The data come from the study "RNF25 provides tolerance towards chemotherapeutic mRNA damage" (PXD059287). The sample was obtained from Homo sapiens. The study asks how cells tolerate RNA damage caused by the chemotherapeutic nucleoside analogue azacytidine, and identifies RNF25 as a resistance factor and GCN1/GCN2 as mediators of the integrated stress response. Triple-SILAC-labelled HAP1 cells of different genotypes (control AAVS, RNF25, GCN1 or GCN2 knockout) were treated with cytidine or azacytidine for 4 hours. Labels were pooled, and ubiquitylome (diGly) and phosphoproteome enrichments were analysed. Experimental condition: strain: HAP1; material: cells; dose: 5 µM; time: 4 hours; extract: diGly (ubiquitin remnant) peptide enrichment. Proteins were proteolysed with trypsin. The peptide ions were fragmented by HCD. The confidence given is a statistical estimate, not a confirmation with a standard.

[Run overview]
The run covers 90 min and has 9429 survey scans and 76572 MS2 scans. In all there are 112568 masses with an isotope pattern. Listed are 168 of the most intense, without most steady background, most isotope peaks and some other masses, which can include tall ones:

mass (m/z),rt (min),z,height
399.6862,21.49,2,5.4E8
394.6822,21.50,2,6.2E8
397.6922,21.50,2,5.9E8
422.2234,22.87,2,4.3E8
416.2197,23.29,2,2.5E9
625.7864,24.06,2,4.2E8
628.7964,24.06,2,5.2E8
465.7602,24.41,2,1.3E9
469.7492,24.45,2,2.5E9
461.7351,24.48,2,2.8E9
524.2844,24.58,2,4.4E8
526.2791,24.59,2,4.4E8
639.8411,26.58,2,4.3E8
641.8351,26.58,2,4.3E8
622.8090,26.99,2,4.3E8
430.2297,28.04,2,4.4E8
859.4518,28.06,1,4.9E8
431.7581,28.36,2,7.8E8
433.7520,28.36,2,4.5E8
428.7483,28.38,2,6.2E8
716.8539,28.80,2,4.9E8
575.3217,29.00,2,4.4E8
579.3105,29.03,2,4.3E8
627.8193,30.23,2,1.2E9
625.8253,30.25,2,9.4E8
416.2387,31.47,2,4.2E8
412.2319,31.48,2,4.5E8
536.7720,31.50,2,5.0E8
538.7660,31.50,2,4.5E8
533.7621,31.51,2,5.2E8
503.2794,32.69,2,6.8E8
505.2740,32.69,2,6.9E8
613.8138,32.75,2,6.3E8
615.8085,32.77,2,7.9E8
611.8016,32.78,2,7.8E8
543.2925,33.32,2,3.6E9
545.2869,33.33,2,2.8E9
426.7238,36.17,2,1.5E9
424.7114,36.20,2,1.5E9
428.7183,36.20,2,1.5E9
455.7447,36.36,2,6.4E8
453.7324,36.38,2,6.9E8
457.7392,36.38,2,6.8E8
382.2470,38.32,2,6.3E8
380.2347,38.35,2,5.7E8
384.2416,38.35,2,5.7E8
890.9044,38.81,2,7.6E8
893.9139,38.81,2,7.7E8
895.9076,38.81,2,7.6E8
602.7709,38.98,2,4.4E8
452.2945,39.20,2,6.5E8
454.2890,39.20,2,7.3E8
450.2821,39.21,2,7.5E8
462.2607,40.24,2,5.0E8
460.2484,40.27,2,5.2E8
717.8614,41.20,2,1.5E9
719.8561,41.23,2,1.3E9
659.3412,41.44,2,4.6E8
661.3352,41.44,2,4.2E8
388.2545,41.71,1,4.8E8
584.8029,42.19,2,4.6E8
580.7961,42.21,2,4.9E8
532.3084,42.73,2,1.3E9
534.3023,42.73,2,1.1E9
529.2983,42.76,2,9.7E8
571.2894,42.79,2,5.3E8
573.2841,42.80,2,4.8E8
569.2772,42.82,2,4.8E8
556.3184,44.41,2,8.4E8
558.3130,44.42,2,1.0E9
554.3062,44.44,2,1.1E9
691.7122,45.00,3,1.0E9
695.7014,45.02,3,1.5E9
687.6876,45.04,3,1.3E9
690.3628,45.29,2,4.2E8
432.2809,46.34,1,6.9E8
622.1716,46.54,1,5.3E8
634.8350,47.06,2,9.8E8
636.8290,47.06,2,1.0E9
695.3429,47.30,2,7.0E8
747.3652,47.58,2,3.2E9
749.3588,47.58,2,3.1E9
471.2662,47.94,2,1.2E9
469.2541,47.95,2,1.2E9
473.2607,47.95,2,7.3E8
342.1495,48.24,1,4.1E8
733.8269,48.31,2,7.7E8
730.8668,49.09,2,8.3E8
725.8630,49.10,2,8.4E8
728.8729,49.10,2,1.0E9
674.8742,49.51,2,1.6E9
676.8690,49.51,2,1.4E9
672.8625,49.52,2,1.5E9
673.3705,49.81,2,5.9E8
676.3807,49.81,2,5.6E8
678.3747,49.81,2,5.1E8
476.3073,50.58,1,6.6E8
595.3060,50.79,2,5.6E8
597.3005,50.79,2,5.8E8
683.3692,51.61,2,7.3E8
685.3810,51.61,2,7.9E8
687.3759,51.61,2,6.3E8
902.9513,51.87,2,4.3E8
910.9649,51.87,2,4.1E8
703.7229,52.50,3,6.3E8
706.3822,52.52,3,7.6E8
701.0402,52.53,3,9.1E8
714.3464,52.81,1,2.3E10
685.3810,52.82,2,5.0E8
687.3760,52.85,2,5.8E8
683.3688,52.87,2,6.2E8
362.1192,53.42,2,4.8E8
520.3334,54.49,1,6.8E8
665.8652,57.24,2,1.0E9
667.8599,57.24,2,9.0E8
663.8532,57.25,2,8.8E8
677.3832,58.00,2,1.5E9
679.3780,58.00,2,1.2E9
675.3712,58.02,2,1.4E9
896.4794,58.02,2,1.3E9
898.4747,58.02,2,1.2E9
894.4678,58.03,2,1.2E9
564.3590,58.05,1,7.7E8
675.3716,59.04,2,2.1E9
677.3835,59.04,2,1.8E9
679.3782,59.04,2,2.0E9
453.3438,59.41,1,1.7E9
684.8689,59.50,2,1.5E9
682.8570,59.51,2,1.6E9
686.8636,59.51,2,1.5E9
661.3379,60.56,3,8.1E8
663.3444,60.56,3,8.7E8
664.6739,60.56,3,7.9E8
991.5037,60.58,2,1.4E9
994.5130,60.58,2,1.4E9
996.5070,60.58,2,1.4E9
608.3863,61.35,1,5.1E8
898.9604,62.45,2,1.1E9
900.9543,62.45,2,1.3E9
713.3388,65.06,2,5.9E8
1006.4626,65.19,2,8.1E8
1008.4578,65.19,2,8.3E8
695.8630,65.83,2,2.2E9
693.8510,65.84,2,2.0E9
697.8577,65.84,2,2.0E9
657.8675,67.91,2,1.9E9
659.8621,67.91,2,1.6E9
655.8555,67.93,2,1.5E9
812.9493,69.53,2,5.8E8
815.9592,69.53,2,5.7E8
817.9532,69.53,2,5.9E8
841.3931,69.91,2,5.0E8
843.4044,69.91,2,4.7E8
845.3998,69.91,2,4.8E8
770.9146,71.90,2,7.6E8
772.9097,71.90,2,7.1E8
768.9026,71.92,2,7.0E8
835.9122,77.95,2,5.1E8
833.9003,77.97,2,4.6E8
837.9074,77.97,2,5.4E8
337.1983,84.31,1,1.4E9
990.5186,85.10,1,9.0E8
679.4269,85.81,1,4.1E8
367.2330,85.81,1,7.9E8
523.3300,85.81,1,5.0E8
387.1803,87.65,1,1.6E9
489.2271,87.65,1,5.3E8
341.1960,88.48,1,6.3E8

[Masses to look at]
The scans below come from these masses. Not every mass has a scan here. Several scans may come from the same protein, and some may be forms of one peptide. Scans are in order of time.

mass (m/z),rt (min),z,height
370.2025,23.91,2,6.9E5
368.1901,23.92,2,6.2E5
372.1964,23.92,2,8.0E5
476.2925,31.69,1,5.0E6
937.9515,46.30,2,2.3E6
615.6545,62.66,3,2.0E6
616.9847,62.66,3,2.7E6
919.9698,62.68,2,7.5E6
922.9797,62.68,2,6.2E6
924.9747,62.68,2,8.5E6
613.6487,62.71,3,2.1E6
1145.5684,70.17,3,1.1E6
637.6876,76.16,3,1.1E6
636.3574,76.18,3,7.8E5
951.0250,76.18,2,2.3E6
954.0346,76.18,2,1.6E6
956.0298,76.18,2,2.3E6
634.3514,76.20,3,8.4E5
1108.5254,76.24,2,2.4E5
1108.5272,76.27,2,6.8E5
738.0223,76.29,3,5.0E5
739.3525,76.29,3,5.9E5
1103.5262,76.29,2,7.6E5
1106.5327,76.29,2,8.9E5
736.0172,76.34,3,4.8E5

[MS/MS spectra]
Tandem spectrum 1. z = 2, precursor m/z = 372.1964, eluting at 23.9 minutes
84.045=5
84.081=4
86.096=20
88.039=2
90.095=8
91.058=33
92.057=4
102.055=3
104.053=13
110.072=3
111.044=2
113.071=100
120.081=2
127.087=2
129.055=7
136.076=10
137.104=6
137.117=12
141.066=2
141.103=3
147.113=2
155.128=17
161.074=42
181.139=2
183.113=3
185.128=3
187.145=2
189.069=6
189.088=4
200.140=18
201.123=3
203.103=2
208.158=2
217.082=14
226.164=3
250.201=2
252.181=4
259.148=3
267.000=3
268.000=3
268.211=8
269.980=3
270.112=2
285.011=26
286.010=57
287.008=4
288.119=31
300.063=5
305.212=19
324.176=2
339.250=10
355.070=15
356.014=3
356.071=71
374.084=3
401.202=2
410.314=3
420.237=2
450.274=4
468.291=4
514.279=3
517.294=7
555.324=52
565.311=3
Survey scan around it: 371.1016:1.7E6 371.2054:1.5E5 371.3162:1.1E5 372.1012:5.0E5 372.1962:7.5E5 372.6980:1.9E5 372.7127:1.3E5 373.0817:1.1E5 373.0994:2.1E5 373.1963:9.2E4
Proposed peptide: GMSEALK(+8)
Posterior probability: 0.99
Protein: Mth938 domain-containing protein (AAMDC, Q9H7C9)
Labelled peaks:
ion	m/z
E-H2O immonium	84.045
L/I immonium	86.096
E immonium	102.055
M immonium	104.053
y_1-H2O	137.117
y_1	155.128
a_2	161.074
b_2	189.069
y_2-H2O	250.201
y_2	268.211
int. SEA	288.119
y_3	339.250
int. SEAL	401.202
y_4-H2O	450.274
y_4	468.291
y_5	555.324

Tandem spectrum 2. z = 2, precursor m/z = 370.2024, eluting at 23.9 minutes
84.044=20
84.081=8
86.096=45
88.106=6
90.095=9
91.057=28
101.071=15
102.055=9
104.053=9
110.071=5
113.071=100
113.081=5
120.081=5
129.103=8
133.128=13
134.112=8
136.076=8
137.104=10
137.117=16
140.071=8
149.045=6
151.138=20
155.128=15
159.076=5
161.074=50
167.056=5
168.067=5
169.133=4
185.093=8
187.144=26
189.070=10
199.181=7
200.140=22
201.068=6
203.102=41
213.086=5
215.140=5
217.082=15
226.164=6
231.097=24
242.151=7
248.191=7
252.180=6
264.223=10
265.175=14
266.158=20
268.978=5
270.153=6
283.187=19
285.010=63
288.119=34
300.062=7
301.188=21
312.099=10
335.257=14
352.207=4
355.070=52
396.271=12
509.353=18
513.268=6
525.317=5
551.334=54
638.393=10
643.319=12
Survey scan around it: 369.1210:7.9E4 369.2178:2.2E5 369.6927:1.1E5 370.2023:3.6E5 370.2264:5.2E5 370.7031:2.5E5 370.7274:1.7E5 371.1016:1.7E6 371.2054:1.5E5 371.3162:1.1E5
Proposed peptide: GMSEALK(+4)
Posterior probability: 0.50
Also possible: something else - 0.50
Protein: Mth938 domain-containing protein (AAMDC, Q9H7C9), if the peptide is right
Labelled peaks:
ion	m/z
E-H2O immonium	84.044
L/I immonium	86.096
E immonium	102.055
M immonium	104.053
y_1-H2O	133.128
y_1-NH3	134.112
y_1	151.138
a_2	161.074
b_2	189.070
y_2	264.223
int. SEA	288.119
y_3	335.257
y_5	551.334

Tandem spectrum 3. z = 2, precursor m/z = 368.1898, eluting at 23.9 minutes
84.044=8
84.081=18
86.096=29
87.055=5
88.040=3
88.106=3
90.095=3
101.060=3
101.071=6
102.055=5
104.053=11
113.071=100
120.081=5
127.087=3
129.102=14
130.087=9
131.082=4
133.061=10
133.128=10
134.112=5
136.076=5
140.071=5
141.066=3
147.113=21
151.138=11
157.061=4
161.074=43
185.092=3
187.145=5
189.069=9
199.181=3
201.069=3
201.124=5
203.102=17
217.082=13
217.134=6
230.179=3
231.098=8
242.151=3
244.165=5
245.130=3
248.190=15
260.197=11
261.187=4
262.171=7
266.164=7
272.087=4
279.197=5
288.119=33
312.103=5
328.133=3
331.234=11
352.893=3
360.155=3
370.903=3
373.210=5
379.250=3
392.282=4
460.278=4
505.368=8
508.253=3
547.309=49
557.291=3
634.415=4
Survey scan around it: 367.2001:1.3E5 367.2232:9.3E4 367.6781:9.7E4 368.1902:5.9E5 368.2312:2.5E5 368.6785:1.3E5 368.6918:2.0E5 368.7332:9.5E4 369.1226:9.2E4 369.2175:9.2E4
Against scan 1, the neutral mass is about 8.01 Da lighter. Shared peaks include that scan's b_2. Shifted by that mass: scan 1's y_1 to 147.113, y_2 to 260.197, y_3 to 331.234, y_4 to 460.278, y_5 to 547.309.
Proposed peptide: GMSEALK
Posterior probability: 0.95
Protein: Mth938 domain-containing protein (AAMDC, Q9H7C9)
Labelled peaks:
ion	m/z
E-H2O immonium	84.044
K-NH3 immonium	84.081
L/I immonium	86.096
E immonium	102.055
M immonium	104.053
y_1-H2O	129.102
y_1-NH3	130.087
y_1	147.113
a_2	161.074
b_2	189.069
y_2	260.197
int. SEA	288.119
y_3	331.234
y_4	460.278
y_5	547.309

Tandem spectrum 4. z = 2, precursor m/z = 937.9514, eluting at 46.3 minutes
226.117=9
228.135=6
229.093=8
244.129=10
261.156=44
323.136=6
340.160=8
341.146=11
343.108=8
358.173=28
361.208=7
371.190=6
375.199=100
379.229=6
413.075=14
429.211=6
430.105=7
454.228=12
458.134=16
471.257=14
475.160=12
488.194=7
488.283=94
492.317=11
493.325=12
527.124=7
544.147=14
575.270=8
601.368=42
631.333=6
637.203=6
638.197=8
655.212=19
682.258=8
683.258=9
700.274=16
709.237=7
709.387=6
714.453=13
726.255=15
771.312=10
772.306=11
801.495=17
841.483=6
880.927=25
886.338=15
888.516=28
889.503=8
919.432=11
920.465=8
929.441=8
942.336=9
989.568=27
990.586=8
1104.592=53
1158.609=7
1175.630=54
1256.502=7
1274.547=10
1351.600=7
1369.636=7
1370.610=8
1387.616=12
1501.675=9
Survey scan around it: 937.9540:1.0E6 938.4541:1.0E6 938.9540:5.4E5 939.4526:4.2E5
Proposed peptide: C[+125.0477]NDK[+114.0429]ADTSSLIINNK
Posterior probability: 0.90
Protein: Kinesin-like protein KIF20B (KIF20B, Q96Q89)
Labelled peaks:
ion	m/z
int. IN	228.135
int. NN	229.093
y_2-NH3	244.129
y_2	261.156
b_2	343.108
y_3-NH3	358.173
y_3	375.199
int. DK[+114.0429]A	429.211
b_3	458.134
y_4-NH3	471.257
y_4	488.283
y_5	601.368
b_4-H2O	682.258
b_4	700.274
y_12++	709.387
y_6	714.453
b_5	771.312
b_6	886.338
y_8	888.516
parent-NH3++	929.441
y_9	989.568
y_10	1104.592
y_11-NH3	1158.609
y_11	1175.630
b_10	1274.547
b_11	1387.616

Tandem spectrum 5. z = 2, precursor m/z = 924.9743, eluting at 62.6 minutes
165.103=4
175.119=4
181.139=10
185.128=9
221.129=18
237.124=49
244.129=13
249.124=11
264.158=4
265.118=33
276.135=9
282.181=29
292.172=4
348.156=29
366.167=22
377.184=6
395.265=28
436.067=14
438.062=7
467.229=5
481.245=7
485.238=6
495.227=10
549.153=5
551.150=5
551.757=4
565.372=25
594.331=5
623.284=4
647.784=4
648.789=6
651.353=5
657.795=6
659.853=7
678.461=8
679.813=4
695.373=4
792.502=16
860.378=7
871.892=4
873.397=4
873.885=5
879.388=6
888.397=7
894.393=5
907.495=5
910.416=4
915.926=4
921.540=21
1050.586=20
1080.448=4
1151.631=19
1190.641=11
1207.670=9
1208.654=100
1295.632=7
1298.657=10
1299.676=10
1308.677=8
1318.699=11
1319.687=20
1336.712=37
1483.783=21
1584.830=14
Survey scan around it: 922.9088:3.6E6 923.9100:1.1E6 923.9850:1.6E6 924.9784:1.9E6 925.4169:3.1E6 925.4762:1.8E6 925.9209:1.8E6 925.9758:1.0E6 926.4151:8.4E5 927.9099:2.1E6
Proposed peptide: TYTFQGTEENIGILPR(+10)
Posterior probability: 0.99
Protein: Kinesin-like protein KIF20B (KIF20B, Q96Q89)
Labelled peaks:
ion	m/z
y_1	185.128
int. TF-CO	221.129
a_2	237.124
int. TF	249.124
b_2	265.118
int. FQ	276.135
y_2	282.181
b_3-H2O	348.156
b_3	366.167
int. TFQ	377.184
y_3	395.265
b_4-H2O	495.227
y_5	565.372
b_5-H2O	623.284
y_12-H2O++	659.853
y_6	678.461
y_7	792.502
y_8	921.540
y_9	1050.586
y_10	1151.631
y_11-H2O	1190.641
y_11	1208.654
y_12-H2O	1318.699
y_12-NH3	1319.687
y_12	1336.712
y_13	1483.783
y_14	1584.830

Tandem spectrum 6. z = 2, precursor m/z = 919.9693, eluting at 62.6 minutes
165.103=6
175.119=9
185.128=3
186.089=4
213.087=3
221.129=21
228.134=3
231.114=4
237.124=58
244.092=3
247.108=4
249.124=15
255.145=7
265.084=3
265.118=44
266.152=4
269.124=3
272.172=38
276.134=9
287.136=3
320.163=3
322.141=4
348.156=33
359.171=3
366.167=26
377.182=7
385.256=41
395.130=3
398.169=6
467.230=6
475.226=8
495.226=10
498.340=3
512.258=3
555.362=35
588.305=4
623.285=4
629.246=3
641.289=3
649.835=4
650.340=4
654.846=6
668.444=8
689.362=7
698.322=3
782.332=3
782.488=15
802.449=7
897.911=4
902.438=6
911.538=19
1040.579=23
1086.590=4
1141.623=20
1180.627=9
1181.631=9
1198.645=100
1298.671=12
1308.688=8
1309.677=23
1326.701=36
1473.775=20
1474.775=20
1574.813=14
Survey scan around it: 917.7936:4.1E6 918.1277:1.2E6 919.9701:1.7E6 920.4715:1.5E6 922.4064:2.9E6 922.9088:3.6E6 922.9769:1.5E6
Relative to scan 5, this peptide measures about 10.01 Da lighter. Shared peaks include scan 5's b_2 and b_3. Shifted by that mass: that scan's y_1 to 175.119, y_2 to 272.172, y_3 to 385.256, y_5 to 555.362, y_6 to 668.444.
Proposed peptide: TYTFQGTEENIGILPR
Posterior probability: 0.99
Protein: Kinesin-like protein KIF20B (KIF20B, Q96Q89)
Labelled peaks:
ion	m/z
y_1	175.119
int. QG	186.089
int. TF-CO	221.129
int. NI	228.134
int. TF-H2O	231.114
a_2	237.124
int. EN	244.092
b_2-H2O	247.108
int. TF	249.124
y_2-NH3	255.145
b_2	265.118
int. QGT-H2O	269.124
y_2	272.172
int. FQ	276.134
int. QGT	287.136
b_3-H2O	348.156
int. TFQ-H2O	359.171
b_3	366.167
int. TFQ	377.182
y_3	385.256
b_4-H2O	495.226
y_4	498.340
y_5	555.362
b_5-H2O	623.285
b_5	641.289
y_12-H2O++	654.846
y_6	668.444
b_6	698.322
b_7-NH3	782.332
y_7	782.488
y_8	911.538
y_9	1040.579
y_10	1141.623
y_11-H2O	1180.627
y_11-H2O 13C	1181.631
y_11	1198.645
y_12-H2O	1308.688
y_12-NH3	1309.677
y_12	1326.701
y_13	1473.775
y_13 13C	1474.775
y_14	1574.813

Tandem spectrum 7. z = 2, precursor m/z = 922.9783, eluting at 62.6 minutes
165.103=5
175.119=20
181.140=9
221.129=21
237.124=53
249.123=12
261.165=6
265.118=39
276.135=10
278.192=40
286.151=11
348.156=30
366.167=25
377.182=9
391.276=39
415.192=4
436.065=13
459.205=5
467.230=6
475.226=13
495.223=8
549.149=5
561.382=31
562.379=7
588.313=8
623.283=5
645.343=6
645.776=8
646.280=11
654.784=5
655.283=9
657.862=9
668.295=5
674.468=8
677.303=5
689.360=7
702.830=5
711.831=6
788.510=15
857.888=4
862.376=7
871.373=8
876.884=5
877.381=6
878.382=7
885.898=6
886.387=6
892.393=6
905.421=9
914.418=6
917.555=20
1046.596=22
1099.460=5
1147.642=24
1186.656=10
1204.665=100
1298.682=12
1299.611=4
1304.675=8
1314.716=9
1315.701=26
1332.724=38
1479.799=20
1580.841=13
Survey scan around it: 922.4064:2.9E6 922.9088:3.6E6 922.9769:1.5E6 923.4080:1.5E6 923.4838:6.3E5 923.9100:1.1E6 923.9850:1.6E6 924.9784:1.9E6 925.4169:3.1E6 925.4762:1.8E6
Against scan 6, the neutral mass is about 6.02 Da heavier. Recurring here: scan 6's b_2 and b_3. Shifted by that mass: that scan's y_1 to 181.140, y_2 to 278.192, y_3 to 391.276, y_5 to 561.382, y_6 to 674.468.
Proposed peptide: TYTFQGTEENIGILPR(+6)
Posterior probability: 0.99
Protein: Kinesin-like protein KIF20B (KIF20B, Q96Q89)
Labelled peaks:
ion	m/z
y_1	181.140
int. TF-CO	221.129
a_2	237.124
int. TF	249.123
y_2-NH3	261.165
b_2	265.118
int. FQ	276.135
y_2	278.192
b_3-H2O	348.156
b_3	366.167
int. TFQ	377.182
y_3	391.276
b_4-H2O	495.223
y_5	561.382
b_5-H2O	623.283
y_12-H2O++	657.862
y_6	674.468
y_7	788.510
y_8	917.555
y_9	1046.596
y_10	1147.642
y_11-H2O	1186.656
y_11	1204.665
y_12-H2O	1314.716
y_12-NH3	1315.701
y_12	1332.724
y_13	1479.799
y_14	1580.841

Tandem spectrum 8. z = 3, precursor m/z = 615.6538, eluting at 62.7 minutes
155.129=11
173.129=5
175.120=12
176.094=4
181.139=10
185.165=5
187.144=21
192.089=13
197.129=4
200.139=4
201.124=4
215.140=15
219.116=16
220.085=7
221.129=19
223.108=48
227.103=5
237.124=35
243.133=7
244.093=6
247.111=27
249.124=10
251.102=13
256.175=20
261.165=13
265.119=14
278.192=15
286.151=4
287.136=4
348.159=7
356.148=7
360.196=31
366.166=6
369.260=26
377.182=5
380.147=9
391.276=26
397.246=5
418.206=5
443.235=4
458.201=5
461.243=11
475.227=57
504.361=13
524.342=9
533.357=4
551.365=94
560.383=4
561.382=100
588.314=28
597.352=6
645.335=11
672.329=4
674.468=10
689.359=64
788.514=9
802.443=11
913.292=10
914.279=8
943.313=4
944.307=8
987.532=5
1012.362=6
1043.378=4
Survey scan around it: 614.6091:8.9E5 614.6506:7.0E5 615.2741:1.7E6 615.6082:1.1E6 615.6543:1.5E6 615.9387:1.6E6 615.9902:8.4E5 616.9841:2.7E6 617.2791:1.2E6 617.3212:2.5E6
The same neutral mass as scan 7, at another charge and at about the same time. The peaks in common include scan 7's b_2, b_3, y_1, y_2, y_3, y_5, y_6 and y_7.
Proposed peptide: TYTFQGTEENIGILPR(+6)
Posterior probability: 0.99
Protein: Kinesin-like protein KIF20B (KIF20B, Q96Q89)
Labelled peaks:
ion	m/z
y_1	181.139
a_2	237.124
b_2-H2O	247.111
y_2-NH3	261.165
b_2	265.119
y_2	278.192
int. QGT	287.136
b_3-H2O	348.159
b_3	366.166
int. TFQ	377.182
y_3	391.276
y_4	504.361
y_5	561.382
y_6	674.468
y_7	788.514

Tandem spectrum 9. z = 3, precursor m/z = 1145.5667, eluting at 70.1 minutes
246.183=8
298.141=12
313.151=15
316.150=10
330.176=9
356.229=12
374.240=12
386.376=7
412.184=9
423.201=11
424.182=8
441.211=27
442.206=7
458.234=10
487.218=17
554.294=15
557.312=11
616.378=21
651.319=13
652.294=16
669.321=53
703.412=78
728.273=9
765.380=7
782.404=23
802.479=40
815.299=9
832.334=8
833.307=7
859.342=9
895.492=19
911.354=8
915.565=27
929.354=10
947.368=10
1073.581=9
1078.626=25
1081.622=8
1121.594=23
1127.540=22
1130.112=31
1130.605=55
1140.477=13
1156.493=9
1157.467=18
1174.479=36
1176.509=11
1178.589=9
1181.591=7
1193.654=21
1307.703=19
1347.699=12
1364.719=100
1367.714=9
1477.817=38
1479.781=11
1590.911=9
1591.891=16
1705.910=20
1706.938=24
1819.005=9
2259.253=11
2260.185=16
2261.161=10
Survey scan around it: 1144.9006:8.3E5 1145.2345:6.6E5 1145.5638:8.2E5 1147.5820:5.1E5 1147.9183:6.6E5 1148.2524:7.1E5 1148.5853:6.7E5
Proposed peptide: DLSNGSEEDNLPN(deam)TQLDLLGNDYLVSK(gg)QVK as its M+1 isotope
Posterior probability: 0.40
Also possible: DLSNGSEEDNLPNTQLDLLGNDYLVSK(gg)QVK as its M+2 isotope - 0.40; DLSNGSEEDNLPNTQ(deam)LDLLGNDYLVSK(gg)QVK as its M+1 isotope - 0.05
The 1 Da shift has two readings: isotope or deamidation.
Protein: Kinesin-like protein KIF20B (KIF20B, Q96Q89)
Labelled peaks for the leading candidate:
ion	m/z
y_2	246.183
b_3-H2O	298.141
b_3	316.150
int. SK(gg)	330.176
y_3-H2O	356.229
y_3	374.240
b_4-H2O	412.184
int. SK(gg)Q	458.234
b_5	487.218
y_4	616.378
y_5	703.412
y_6	802.479
b_8-NH3	815.299
b_8	832.334
y_7	915.565
b_9-H2O	929.354
b_9	947.368
y_8	1078.626
y_19-H2O++	1121.594
y_19++	1130.605
b_11-H2O	1156.493
b_11-NH3	1157.467
b_11	1174.479
y_9	1193.654
y_10	1307.703
y_11-NH3	1347.699
y_11	1364.719
y_12	1477.817
y_13	1590.911
y_14	1705.910
y_15	1819.005
y_19	2260.185

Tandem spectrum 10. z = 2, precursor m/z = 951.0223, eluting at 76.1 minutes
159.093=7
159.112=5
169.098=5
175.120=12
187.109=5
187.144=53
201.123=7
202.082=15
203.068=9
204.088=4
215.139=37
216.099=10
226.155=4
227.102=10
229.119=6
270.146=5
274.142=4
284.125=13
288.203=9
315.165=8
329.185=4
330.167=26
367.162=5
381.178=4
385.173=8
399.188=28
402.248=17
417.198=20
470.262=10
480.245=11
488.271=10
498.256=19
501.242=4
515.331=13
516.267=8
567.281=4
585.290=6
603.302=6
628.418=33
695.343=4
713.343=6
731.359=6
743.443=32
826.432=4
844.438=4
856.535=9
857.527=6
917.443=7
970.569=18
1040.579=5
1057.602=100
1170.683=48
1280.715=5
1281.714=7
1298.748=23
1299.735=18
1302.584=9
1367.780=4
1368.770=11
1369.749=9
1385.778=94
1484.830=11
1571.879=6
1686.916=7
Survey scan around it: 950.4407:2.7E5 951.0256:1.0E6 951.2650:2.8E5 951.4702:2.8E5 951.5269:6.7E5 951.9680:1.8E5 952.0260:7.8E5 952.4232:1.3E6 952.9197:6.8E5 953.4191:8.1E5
Proposed peptide: TLDSVSQISNIDLLNLR
Posterior probability: 0.99
Protein: Kinesin-like protein KIF20B (KIF20B, Q96Q89)
Labelled peaks:
ion	m/z
int. SV-CO	159.112
int. SV-H2O	169.098
y_1	175.120
int. SV	187.109
a_2	187.144
int. IS	201.123
int. SN	202.082
int. DS	203.068
b_2	215.139
int. SQ	216.099
int. LD	229.119
int. SVS	274.142
y_2	288.203
int. VSQ	315.165
int. SQI	329.185
b_3	330.167
b_4-H2O	399.188
y_3	402.248
b_4	417.198
a_5	488.271
b_5-H2O	498.256
y_4	515.331
b_5	516.267
b_6-H2O	585.290
b_6	603.302
y_5	628.418
b_7-H2O	713.343
b_7	731.359
y_6	743.443
b_8-H2O	826.432
b_8	844.438
y_7	856.535
y_8	970.569
y_9-NH3	1040.579
y_9	1057.602
y_10	1170.683
y_11-NH3	1281.714
y_11	1298.748
y_12-H2O	1367.780
y_12	1385.778
y_14	1571.879
y_15	1686.916

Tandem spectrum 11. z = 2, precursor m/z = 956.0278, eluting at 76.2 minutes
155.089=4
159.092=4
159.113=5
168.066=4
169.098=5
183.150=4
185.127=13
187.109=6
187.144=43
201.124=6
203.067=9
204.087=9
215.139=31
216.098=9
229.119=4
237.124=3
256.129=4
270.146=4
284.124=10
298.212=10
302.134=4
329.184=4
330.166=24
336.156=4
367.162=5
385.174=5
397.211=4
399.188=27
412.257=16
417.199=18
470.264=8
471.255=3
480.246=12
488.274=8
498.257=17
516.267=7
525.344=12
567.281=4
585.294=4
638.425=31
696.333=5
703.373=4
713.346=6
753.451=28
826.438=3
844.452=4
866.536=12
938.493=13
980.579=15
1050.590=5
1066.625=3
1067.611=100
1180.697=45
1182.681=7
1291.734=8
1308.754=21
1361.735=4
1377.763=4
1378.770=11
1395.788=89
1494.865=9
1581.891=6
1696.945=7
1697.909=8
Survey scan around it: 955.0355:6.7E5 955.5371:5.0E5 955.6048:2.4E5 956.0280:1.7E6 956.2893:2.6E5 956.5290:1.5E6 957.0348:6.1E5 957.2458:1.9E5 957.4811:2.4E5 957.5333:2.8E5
Relative to scan 10, the neutral mass is about 10.01 Da heavier. Recurring here: scan 10's b_2, b_3, b_4 and b_5. Moved by the same mass: that scan's y_1 to 185.127, y_2 to 298.212, y_3 to 412.257, y_4 to 525.344, y_5 to 638.425.
Proposed peptide: TLDSVSQISNIDLLNLR(+10)
Posterior probability: 0.99
Protein: Kinesin-like protein KIF20B (KIF20B, Q96Q89)
Labelled peaks:
ion	m/z
int. SV-CO	159.113
int. SV-H2O	169.098
y_1	185.127
int. SV	187.109
a_2	187.144
int. IS	201.124
int. DS	203.067
b_2	215.139
int. SQ	216.098
int. LD	229.119
int. DSV-H2O	284.124
y_2	298.212
int. DSV	302.134
int. SQI	329.184
b_3	330.166
b_4-H2O	399.188
y_3	412.257
b_4	417.199
a_5	488.274
b_5-H2O	498.257
b_5	516.267
y_4	525.344
b_6-H2O	585.294
y_5	638.425
b_7-H2O	713.346
y_6	753.451
b_8-H2O	826.438
y_7	866.536
y_8	980.579
y_9-NH3	1050.590
y_9	1067.611
y_10	1180.697
y_11-NH3	1291.734
y_11	1308.754
y_12-NH3	1378.770
y_12	1395.788
y_13	1494.865
y_14	1581.891

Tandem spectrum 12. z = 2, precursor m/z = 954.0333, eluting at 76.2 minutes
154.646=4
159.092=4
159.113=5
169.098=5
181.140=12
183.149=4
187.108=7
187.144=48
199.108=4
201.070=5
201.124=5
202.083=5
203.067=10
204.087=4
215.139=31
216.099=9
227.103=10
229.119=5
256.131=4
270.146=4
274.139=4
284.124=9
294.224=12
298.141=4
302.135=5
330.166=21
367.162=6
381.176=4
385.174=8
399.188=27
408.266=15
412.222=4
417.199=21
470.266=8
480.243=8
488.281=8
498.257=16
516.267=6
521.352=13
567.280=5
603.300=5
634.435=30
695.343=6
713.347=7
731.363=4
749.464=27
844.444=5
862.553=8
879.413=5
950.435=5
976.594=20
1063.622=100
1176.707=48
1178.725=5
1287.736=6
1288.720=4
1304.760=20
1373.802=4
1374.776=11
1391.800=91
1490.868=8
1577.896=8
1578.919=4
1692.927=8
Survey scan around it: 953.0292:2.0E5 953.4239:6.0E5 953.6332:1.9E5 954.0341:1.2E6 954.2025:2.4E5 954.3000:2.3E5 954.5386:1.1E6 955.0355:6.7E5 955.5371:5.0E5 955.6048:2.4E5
Compared with scan 10, the neutral mass is about 6.02 Da heavier. Shared peaks include scan 10's b_2, b_3, b_4, b_5, b_6, b_7 and b_8. Moved by the same mass: scan 10's y_1 to 181.140, y_2 to 294.224, y_3 to 408.266, y_4 to 521.352, y_5 to 634.435.
Proposed peptide: TLDSVSQISNIDLLNLR(+6)
Posterior probability: 0.99
Protein: Kinesin-like protein KIF20B (KIF20B, Q96Q89)
Labelled peaks:
ion	m/z
int. SV-CO	159.113
int. SV-H2O	169.098
y_1	181.140
int. SV	187.108
a_2	187.144
int. IS	201.124
int. SN	202.083
int. DS	203.067
b_2	215.139
int. SQ	216.099
int. LD	229.119
int. SVS-H2O	256.131
int. SVS	274.139
int. DSV-H2O	284.124
y_2	294.224
int. DSV	302.135
b_3	330.166
b_4-H2O	399.188
y_3	408.266
b_4	417.199
b_5-H2O	498.257
b_5	516.267
y_4	521.352
b_6	603.300
y_5	634.435
b_7-H2O	713.347
b_7	731.363
y_6	749.464
b_8	844.444
y_7	862.553
y_8	976.594
y_9	1063.622
y_10	1176.707
y_11-NH3	1287.736
y_11	1304.760
y_12-NH3	1374.776
y_12	1391.800
y_13	1490.868
y_14	1577.896
y_15	1692.927

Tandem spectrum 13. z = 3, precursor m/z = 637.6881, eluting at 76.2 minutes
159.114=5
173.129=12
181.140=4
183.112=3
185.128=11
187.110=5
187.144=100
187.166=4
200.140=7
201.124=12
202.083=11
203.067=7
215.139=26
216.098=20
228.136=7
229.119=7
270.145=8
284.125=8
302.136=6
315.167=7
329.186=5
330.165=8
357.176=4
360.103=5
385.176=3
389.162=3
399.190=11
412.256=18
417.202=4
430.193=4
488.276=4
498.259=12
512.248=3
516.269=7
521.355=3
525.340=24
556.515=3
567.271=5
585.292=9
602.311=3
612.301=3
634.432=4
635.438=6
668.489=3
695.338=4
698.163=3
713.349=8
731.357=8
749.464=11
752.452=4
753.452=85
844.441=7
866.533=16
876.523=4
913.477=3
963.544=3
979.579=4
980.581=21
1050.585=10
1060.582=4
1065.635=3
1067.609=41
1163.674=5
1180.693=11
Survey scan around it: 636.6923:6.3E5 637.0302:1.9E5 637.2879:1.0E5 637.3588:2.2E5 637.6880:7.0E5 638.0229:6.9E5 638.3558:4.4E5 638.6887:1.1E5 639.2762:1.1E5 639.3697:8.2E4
Same neutral mass as scan 11, in a different charge state and at about the same time. The peaks in common include that scan's y_1, y_3, y_4, y_6, y_7, y_8, y_9 and y_10.
Proposed peptide: TLDSVSQISNIDLLNLR(+10)
Posterior probability: 0.99
Protein: Kinesin-like protein KIF20B (KIF20B, Q96Q89)
Labelled peaks:
ion	m/z
int. SV-CO	159.114
int. IS-CO	173.129
int. IS-H2O	183.112
y_1	185.128
int. SV	187.110
a_2	187.144
int. NI-CO	200.140
int. IS	201.124
int. SN	202.083
int. DS	203.067
b_2	215.139
int. SQ	216.098
int. NI	228.136
int. LD	229.119
int. DSV-H2O	284.125
int. DSV	302.136
int. VSQ	315.167
int. SQI	329.186
b_3	330.165
b_4-H2O	399.190
y_3	412.256
b_4	417.202
int. SNID	430.193
a_5	488.276
b_5-H2O	498.259
b_5	516.269
y_4	525.340
b_6-H2O	585.292
b_7-H2O	713.349
b_7	731.357
y_6	753.452
b_8	844.441
y_7	866.533
y_8-NH3	963.544
y_8	980.581
y_9-NH3	1050.585
y_9	1067.609
y_10-NH3	1163.674
y_10	1180.693

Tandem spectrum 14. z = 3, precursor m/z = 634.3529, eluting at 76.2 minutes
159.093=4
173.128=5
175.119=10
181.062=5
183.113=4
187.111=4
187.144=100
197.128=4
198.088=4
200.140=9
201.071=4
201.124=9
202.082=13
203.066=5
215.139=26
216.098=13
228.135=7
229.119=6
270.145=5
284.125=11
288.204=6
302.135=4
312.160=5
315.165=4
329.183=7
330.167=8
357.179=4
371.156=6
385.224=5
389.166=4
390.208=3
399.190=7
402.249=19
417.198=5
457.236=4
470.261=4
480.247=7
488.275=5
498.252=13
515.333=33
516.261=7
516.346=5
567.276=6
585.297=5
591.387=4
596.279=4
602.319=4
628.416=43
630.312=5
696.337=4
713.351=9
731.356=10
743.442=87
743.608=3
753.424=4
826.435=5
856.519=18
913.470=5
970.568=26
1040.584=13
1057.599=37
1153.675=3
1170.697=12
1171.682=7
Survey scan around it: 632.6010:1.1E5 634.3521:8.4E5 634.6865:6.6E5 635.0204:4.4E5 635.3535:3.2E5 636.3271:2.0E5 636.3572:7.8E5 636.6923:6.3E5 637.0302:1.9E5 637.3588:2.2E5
The same neutral mass as scan 10, at another charge and at about the same time. Recurring here: that scan's y_3, y_4, y_5, y_6, y_7, y_8, y_9 and y_10.
Proposed peptide: TLDSVSQISNIDLLNLR
Posterior probability: 0.99
Protein: Kinesin-like protein KIF20B (KIF20B, Q96Q89)
Labelled peaks:
ion	m/z
int. IS-CO	173.128
y_1	175.119
int. IS-H2O	183.113
a_2	187.144
b_2-H2O	197.128
int. SQ-H2O	198.088
int. NI-CO	200.140
int. IS	201.124
int. SN	202.082
int. DS	203.066
b_2	215.139
int. SQ	216.098
int. NI	228.135
int. LD	229.119
int. DSV-H2O	284.125
y_2	288.204
int. DSV	302.135
b_3-H2O	312.160
int. VSQ	315.165
int. SQI	329.183
b_3	330.167
y_3-NH3	385.224
int. DSVS	389.166
b_4-H2O	399.190
y_3	402.249
b_4	417.198
a_5	488.275
b_5-H2O	498.252
y_4	515.333
b_5	516.261
b_6-H2O	585.297
y_5	628.416
b_7-H2O	713.351
b_7	731.356
y_6	743.442
b_8-H2O	826.435
y_7	856.519
b_9-H2O	913.470
y_8	970.568
y_9-NH3	1040.584
y_9	1057.599
y_10-NH3	1153.675
y_10	1170.697

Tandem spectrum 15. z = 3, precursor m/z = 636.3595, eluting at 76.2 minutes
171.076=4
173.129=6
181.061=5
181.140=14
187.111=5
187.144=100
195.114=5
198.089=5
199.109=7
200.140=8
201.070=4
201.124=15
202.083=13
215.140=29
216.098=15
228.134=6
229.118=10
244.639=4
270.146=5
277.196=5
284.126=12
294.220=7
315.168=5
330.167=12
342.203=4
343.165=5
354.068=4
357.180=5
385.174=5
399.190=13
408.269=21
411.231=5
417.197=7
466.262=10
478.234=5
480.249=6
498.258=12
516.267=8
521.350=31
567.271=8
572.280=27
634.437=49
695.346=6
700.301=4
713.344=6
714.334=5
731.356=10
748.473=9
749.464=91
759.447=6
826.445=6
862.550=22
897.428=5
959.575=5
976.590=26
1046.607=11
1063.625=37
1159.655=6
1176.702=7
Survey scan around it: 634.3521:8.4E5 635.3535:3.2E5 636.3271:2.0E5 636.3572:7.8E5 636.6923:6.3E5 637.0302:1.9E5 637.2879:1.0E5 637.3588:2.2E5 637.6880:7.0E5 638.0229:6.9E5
The same neutral mass as scan 12, at another charge and at about the same time. Shared peaks include that scan's y_3, y_4, y_5, y_6, y_7, y_8, y_9 and y_10.
Proposed peptide: TLDSVSQISNIDLLNLR(+6)
Posterior probability: 0.99
Protein: Kinesin-like protein KIF20B (KIF20B, Q96Q89)
Labelled peaks:
ion	m/z
int. IS-CO	173.129
y_1	181.140
a_2	187.144
int. SQ-H2O	198.089
int. NI-CO	200.140
int. IS	201.124
int. SN	202.083
b_2	215.140
int. SQ	216.098
int. NI	228.134
int. LD	229.118
y_2-NH3	277.196
y_2	294.220
int. VSQ	315.168
b_3	330.167
int. IDL	342.203
b_4-H2O	399.190
y_3	408.269
b_4	417.197
b_5-H2O	498.258
b_5	516.267
y_4	521.350
y_5	634.437
b_7-H2O	713.344
b_7-NH3	714.334
b_7	731.356
y_6	749.464
b_8-H2O	826.445
y_7	862.550
y_8-NH3	959.575
y_8	976.590
y_9-NH3	1046.607
y_9	1063.625
y_10	1176.702

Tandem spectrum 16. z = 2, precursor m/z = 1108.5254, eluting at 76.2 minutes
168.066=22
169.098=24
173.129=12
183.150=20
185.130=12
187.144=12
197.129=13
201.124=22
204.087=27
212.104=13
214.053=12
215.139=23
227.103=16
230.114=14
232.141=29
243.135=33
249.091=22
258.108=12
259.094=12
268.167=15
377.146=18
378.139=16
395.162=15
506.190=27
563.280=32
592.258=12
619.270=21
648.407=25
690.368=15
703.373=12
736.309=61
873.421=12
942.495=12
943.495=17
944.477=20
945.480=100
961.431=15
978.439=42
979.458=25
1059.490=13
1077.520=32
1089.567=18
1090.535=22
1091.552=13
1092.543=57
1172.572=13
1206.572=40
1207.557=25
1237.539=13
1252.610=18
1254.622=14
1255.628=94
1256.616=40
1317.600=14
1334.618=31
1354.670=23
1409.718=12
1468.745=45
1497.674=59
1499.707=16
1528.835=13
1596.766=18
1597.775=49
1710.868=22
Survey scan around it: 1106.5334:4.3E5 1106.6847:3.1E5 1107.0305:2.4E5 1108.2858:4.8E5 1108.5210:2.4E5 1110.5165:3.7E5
Proposed peptide: TM(ox)EQLENVYFPWVSQYR(+10)
Posterior probability: 0.99
Protein: Exocyst complex component 6 (EXOC6, Q8TAG9)
Labelled peaks:
ion	m/z
y_1	185.130
b_2	249.091
b_3	378.139
b_4	506.190
y_4	563.280
b_5	619.270
y_7	945.480
b_8	961.431
y_8	1092.543
y_9	1255.628
y_10	1354.670
y_11	1468.745
y_12	1597.775
y_13	1710.868

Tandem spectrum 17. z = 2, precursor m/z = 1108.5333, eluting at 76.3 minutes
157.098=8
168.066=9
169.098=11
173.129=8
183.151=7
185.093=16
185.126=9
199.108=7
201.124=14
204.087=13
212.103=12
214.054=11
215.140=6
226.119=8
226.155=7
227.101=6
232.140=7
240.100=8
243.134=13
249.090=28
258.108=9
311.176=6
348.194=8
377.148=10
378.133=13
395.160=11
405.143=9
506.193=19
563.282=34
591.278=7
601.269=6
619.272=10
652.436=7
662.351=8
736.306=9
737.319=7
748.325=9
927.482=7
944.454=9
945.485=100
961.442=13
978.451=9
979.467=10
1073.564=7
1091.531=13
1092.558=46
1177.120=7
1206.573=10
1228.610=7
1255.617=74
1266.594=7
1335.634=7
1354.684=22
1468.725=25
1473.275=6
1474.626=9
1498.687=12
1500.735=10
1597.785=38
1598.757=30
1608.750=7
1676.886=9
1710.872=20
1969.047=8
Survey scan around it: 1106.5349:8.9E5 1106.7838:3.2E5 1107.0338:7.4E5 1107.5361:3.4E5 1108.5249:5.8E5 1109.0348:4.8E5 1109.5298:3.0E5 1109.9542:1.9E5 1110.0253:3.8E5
Same precursor as scan 16 and at about the same time. Shared peaks include that scan's y_4, y_7, y_8, y_9, y_10, y_11, y_12 and y_13.
Proposed peptide: TM(ox)EQLENVYFPWVSQYR(+10)
Posterior probability: 0.90
Protein: Exocyst complex component 6 (EXOC6, Q8TAG9)
Labelled peaks:
ion	m/z
b_2-CH4SO	185.093
y_1	185.126
int. LE-CO	215.140
int. EQ-H2O	240.100
int. LE	243.134
b_2	249.090
int. EQ	258.108
y_2	348.194
b_3	378.133
int. M(ox)EQ	405.143
b_4	506.193
y_4	563.282
a_5	591.278
b_5-H2O	601.269
b_5	619.272
y_5	662.351
b_6	748.325
y_7-H2O	927.482
y_7	945.485
b_8	961.442
y_8	1092.558
y_9	1255.617
y_10	1354.684
y_11	1468.725
y_12	1597.785
y_13	1710.872

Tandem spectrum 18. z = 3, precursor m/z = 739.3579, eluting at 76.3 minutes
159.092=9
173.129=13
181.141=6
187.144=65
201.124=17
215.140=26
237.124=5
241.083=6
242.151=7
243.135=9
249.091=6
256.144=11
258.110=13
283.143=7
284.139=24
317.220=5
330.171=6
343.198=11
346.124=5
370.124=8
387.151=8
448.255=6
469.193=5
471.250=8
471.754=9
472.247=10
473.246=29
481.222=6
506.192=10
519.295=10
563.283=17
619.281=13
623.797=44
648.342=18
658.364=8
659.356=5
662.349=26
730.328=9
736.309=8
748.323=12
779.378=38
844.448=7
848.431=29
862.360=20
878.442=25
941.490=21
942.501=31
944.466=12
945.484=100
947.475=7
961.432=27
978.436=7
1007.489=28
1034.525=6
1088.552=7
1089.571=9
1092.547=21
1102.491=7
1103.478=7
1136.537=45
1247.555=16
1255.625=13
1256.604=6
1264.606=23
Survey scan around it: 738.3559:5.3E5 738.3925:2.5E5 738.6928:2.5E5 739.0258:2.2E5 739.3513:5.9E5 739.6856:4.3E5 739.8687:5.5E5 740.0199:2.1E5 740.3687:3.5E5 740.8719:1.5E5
Same neutral mass as scan 17, at another charge and at about the same time. The peaks in common include scan 17's b_5, b_6, b_8, y_4, y_5, y_7, y_8 and y_9.
Proposed peptide: TM(ox)EQLENVYFPWVSQYR(+10)
Posterior probability: 0.90
Protein: Exocyst complex component 6 (EXOC6, Q8TAG9)
Labelled peaks:
ion	m/z
W immonium	159.092
b_2	249.091
y_7++	473.246
b_4	506.192
y_4	563.283
b_5	619.281
y_5	662.349
b_6	748.323
y_6	848.431
b_7	862.360
y_7	945.484
b_8	961.432
y_8	1092.547
y_9	1255.625

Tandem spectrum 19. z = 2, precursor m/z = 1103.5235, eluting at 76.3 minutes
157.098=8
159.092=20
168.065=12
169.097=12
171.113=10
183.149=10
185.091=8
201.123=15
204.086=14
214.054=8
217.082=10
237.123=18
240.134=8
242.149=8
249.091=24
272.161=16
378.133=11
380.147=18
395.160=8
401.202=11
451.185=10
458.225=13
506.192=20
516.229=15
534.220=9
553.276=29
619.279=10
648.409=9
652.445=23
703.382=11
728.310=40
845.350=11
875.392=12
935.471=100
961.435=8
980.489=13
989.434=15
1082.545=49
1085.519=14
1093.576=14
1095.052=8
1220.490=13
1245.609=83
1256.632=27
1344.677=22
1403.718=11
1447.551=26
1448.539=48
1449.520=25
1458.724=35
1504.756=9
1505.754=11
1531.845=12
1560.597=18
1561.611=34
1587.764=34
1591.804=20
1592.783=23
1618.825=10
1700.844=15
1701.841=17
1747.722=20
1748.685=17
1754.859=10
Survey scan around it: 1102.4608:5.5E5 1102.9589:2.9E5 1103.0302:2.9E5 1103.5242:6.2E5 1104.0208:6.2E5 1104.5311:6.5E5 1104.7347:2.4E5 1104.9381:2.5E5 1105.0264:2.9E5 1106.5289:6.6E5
Against scan 16, this peptide measures about 10.00 Da lighter. The peaks in common include that scan's b_2, b_3, b_4, b_5 and b_8. Shifted by that mass: that scan's y_4 to 553.276, y_7 to 935.471, y_8 to 1082.545, y_9 to 1245.609, y_10 to 1344.677.
Proposed peptide: TM(ox)EQLENVYFPWVSQYR
Posterior probability: 0.99
Protein: Exocyst complex component 6 (EXOC6, Q8TAG9)
Labelled peaks:
ion	m/z
W immonium	159.092
b_2-CH4SO	185.091
b_2	249.091
b_3	378.133
b_4	506.192
y_4	553.276
b_5	619.279
b_7-NH3	845.350
y_7	935.471
b_8	961.435
y_8	1082.545
y_9	1245.609
y_10	1344.677
y_11	1458.724
y_12	1587.764
y_13	1700.844
y_13 13C	1701.841

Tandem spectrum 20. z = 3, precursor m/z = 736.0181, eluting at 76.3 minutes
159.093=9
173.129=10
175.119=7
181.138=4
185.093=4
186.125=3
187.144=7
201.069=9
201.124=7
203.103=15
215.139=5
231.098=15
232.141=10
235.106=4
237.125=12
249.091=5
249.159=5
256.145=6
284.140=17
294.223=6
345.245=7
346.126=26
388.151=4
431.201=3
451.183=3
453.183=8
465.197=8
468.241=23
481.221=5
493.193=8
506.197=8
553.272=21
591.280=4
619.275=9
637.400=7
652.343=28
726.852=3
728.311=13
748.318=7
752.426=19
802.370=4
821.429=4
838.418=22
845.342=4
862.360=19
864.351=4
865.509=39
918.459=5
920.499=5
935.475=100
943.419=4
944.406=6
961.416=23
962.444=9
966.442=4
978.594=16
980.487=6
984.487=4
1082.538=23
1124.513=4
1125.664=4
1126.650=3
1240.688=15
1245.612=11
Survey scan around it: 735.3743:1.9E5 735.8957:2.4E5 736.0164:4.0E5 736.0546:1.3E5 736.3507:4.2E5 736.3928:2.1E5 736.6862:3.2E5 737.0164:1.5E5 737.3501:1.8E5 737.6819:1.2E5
Same neutral mass as scan 19, in a different charge state and at about the same time. Shared peaks include that scan's b_2, b_4, b_5, y_4, y_7, y_8 and y_9.
Proposed peptide: TM(ox)EQLENVYFPWVSQYR
Posterior probability: 0.99
Protein: Exocyst complex component 6 (EXOC6, Q8TAG9)
Labelled peaks:
ion	m/z
W immonium	159.093
y_1	175.119
b_2-CH4SO	185.093
b_2	249.091
int. PW-CO	256.145
int. PW	284.140
y_7++	468.241
b_4	506.197
y_4	553.272
a_5	591.280
b_5	619.275
y_5	652.343
b_6	748.318
y_6	838.418
b_7-NH3	845.342
b_7	862.360
y_7-NH3	918.459
y_7	935.475
b_8-H2O	943.419
b_8-NH3	944.406
y_8	1082.538
y_9	1245.612

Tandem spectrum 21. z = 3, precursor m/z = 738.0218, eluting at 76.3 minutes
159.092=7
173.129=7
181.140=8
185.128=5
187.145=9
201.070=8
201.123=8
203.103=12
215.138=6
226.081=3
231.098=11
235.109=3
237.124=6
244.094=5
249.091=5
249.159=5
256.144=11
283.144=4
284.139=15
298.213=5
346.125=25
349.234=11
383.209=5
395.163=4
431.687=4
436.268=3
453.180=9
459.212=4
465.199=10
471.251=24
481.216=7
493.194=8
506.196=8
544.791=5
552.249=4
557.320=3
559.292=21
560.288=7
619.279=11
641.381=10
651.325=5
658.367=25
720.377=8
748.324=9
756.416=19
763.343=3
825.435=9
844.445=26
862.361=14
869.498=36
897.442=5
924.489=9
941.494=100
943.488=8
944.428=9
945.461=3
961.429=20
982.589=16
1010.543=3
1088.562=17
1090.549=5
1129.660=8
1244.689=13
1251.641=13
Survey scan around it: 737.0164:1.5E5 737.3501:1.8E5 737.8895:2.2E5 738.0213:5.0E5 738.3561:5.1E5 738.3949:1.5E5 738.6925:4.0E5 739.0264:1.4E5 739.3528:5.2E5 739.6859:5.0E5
Against scan 20, the neutral mass is about 6.01 Da heavier. The peaks in common include that scan's b_2, b_4, b_5, b_6 and b_7. Moved by the same mass, divided by the ion's charge: that scan's y_4 to 559.292, y_5 to 658.367, y_6 to 844.445, y_7 to 941.494, y_7++ to 471.251.
Proposed peptide: TM(ox)EQLENVYFPWVSQYR(+6)
Posterior probability: 0.99
Protein: Exocyst complex component 6 (EXOC6, Q8TAG9)
Labelled peaks:
ion	m/z
W immonium	159.092
y_1	181.140
int. EN-H2O	226.081
int. EN	244.094
b_2	249.091
int. PW-CO	256.144
int. PW	284.139
int. PWV	383.209
y_7++	471.251
b_4	506.196
y_8++	544.791
y_4	559.292
b_5	619.279
y_5	658.367
b_6	748.324
y_6	844.445
b_7	862.361
b_8-CH4SO	897.442
y_7	941.494
b_8	961.429
y_8	1088.562
y_9	1251.641

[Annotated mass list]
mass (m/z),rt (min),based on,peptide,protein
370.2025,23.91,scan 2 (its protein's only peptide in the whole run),GMSEALK(+4) (only a guess),"AAMDC, if the peptide is right (rests on one peptide)"
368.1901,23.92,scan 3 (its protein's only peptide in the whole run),GMSEALK,AAMDC (rests on one peptide)
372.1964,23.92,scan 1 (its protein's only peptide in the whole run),GMSEALK(+8),AAMDC (rests on one peptide)
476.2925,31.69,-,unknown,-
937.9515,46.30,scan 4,C[+125.0477]NDK[+114.0429]ADTSSLIINNK,KIF20B
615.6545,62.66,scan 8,TYTFQGTEENIGILPR(+6),KIF20B
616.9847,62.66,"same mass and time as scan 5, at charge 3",TYTFQGTEENIGILPR(+10),KIF20B
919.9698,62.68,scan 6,TYTFQGTEENIGILPR,KIF20B
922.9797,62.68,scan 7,TYTFQGTEENIGILPR(+6),KIF20B
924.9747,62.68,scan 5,TYTFQGTEENIGILPR(+10),KIF20B
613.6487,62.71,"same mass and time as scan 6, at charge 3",TYTFQGTEENIGILPR,KIF20B
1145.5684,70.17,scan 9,DLSNGSEEDNLPN(deam)TQLDLLGNDYLVSK(gg)QVK as its M+1 isotope (uncertain),KIF20B
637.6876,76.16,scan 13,TLDSVSQISNIDLLNLR(+10),KIF20B
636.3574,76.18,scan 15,TLDSVSQISNIDLLNLR(+6),KIF20B
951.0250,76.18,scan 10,TLDSVSQISNIDLLNLR,KIF20B
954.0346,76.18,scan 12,TLDSVSQISNIDLLNLR(+6),KIF20B
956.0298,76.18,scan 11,TLDSVSQISNIDLLNLR(+10),KIF20B
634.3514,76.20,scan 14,TLDSVSQISNIDLLNLR,KIF20B
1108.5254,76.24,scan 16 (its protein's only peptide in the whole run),TM(ox)EQLENVYFPWVSQYR(+10),EXOC6 (rests on one peptide)
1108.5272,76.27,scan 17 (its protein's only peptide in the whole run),TM(ox)EQLENVYFPWVSQYR(+10),EXOC6 (rests on one peptide)
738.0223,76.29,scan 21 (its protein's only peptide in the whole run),TM(ox)EQLENVYFPWVSQYR(+6),EXOC6 (rests on one peptide)
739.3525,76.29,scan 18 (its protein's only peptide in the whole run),TM(ox)EQLENVYFPWVSQYR(+10),EXOC6 (rests on one peptide)
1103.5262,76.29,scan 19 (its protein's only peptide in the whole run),TM(ox)EQLENVYFPWVSQYR,EXOC6 (rests on one peptide)
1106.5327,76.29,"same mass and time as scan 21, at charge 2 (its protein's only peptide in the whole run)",TM(ox)EQLENVYFPWVSQYR(+6),EXOC6 (rests on one peptide)
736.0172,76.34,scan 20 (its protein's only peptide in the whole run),TM(ox)EQLENVYFPWVSQYR,EXOC6 (rests on one peptide)

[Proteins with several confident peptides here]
- Scans 4, 5, 6, 7, 8, 9, 10, 11, 12, 13, 14 and 15: 4 peptides of Kinesin-like protein KIF20B (KIF20B, Q96Q89). These scans cover residues 159-174, 796-810 and 994-1040 of its 1820 residues.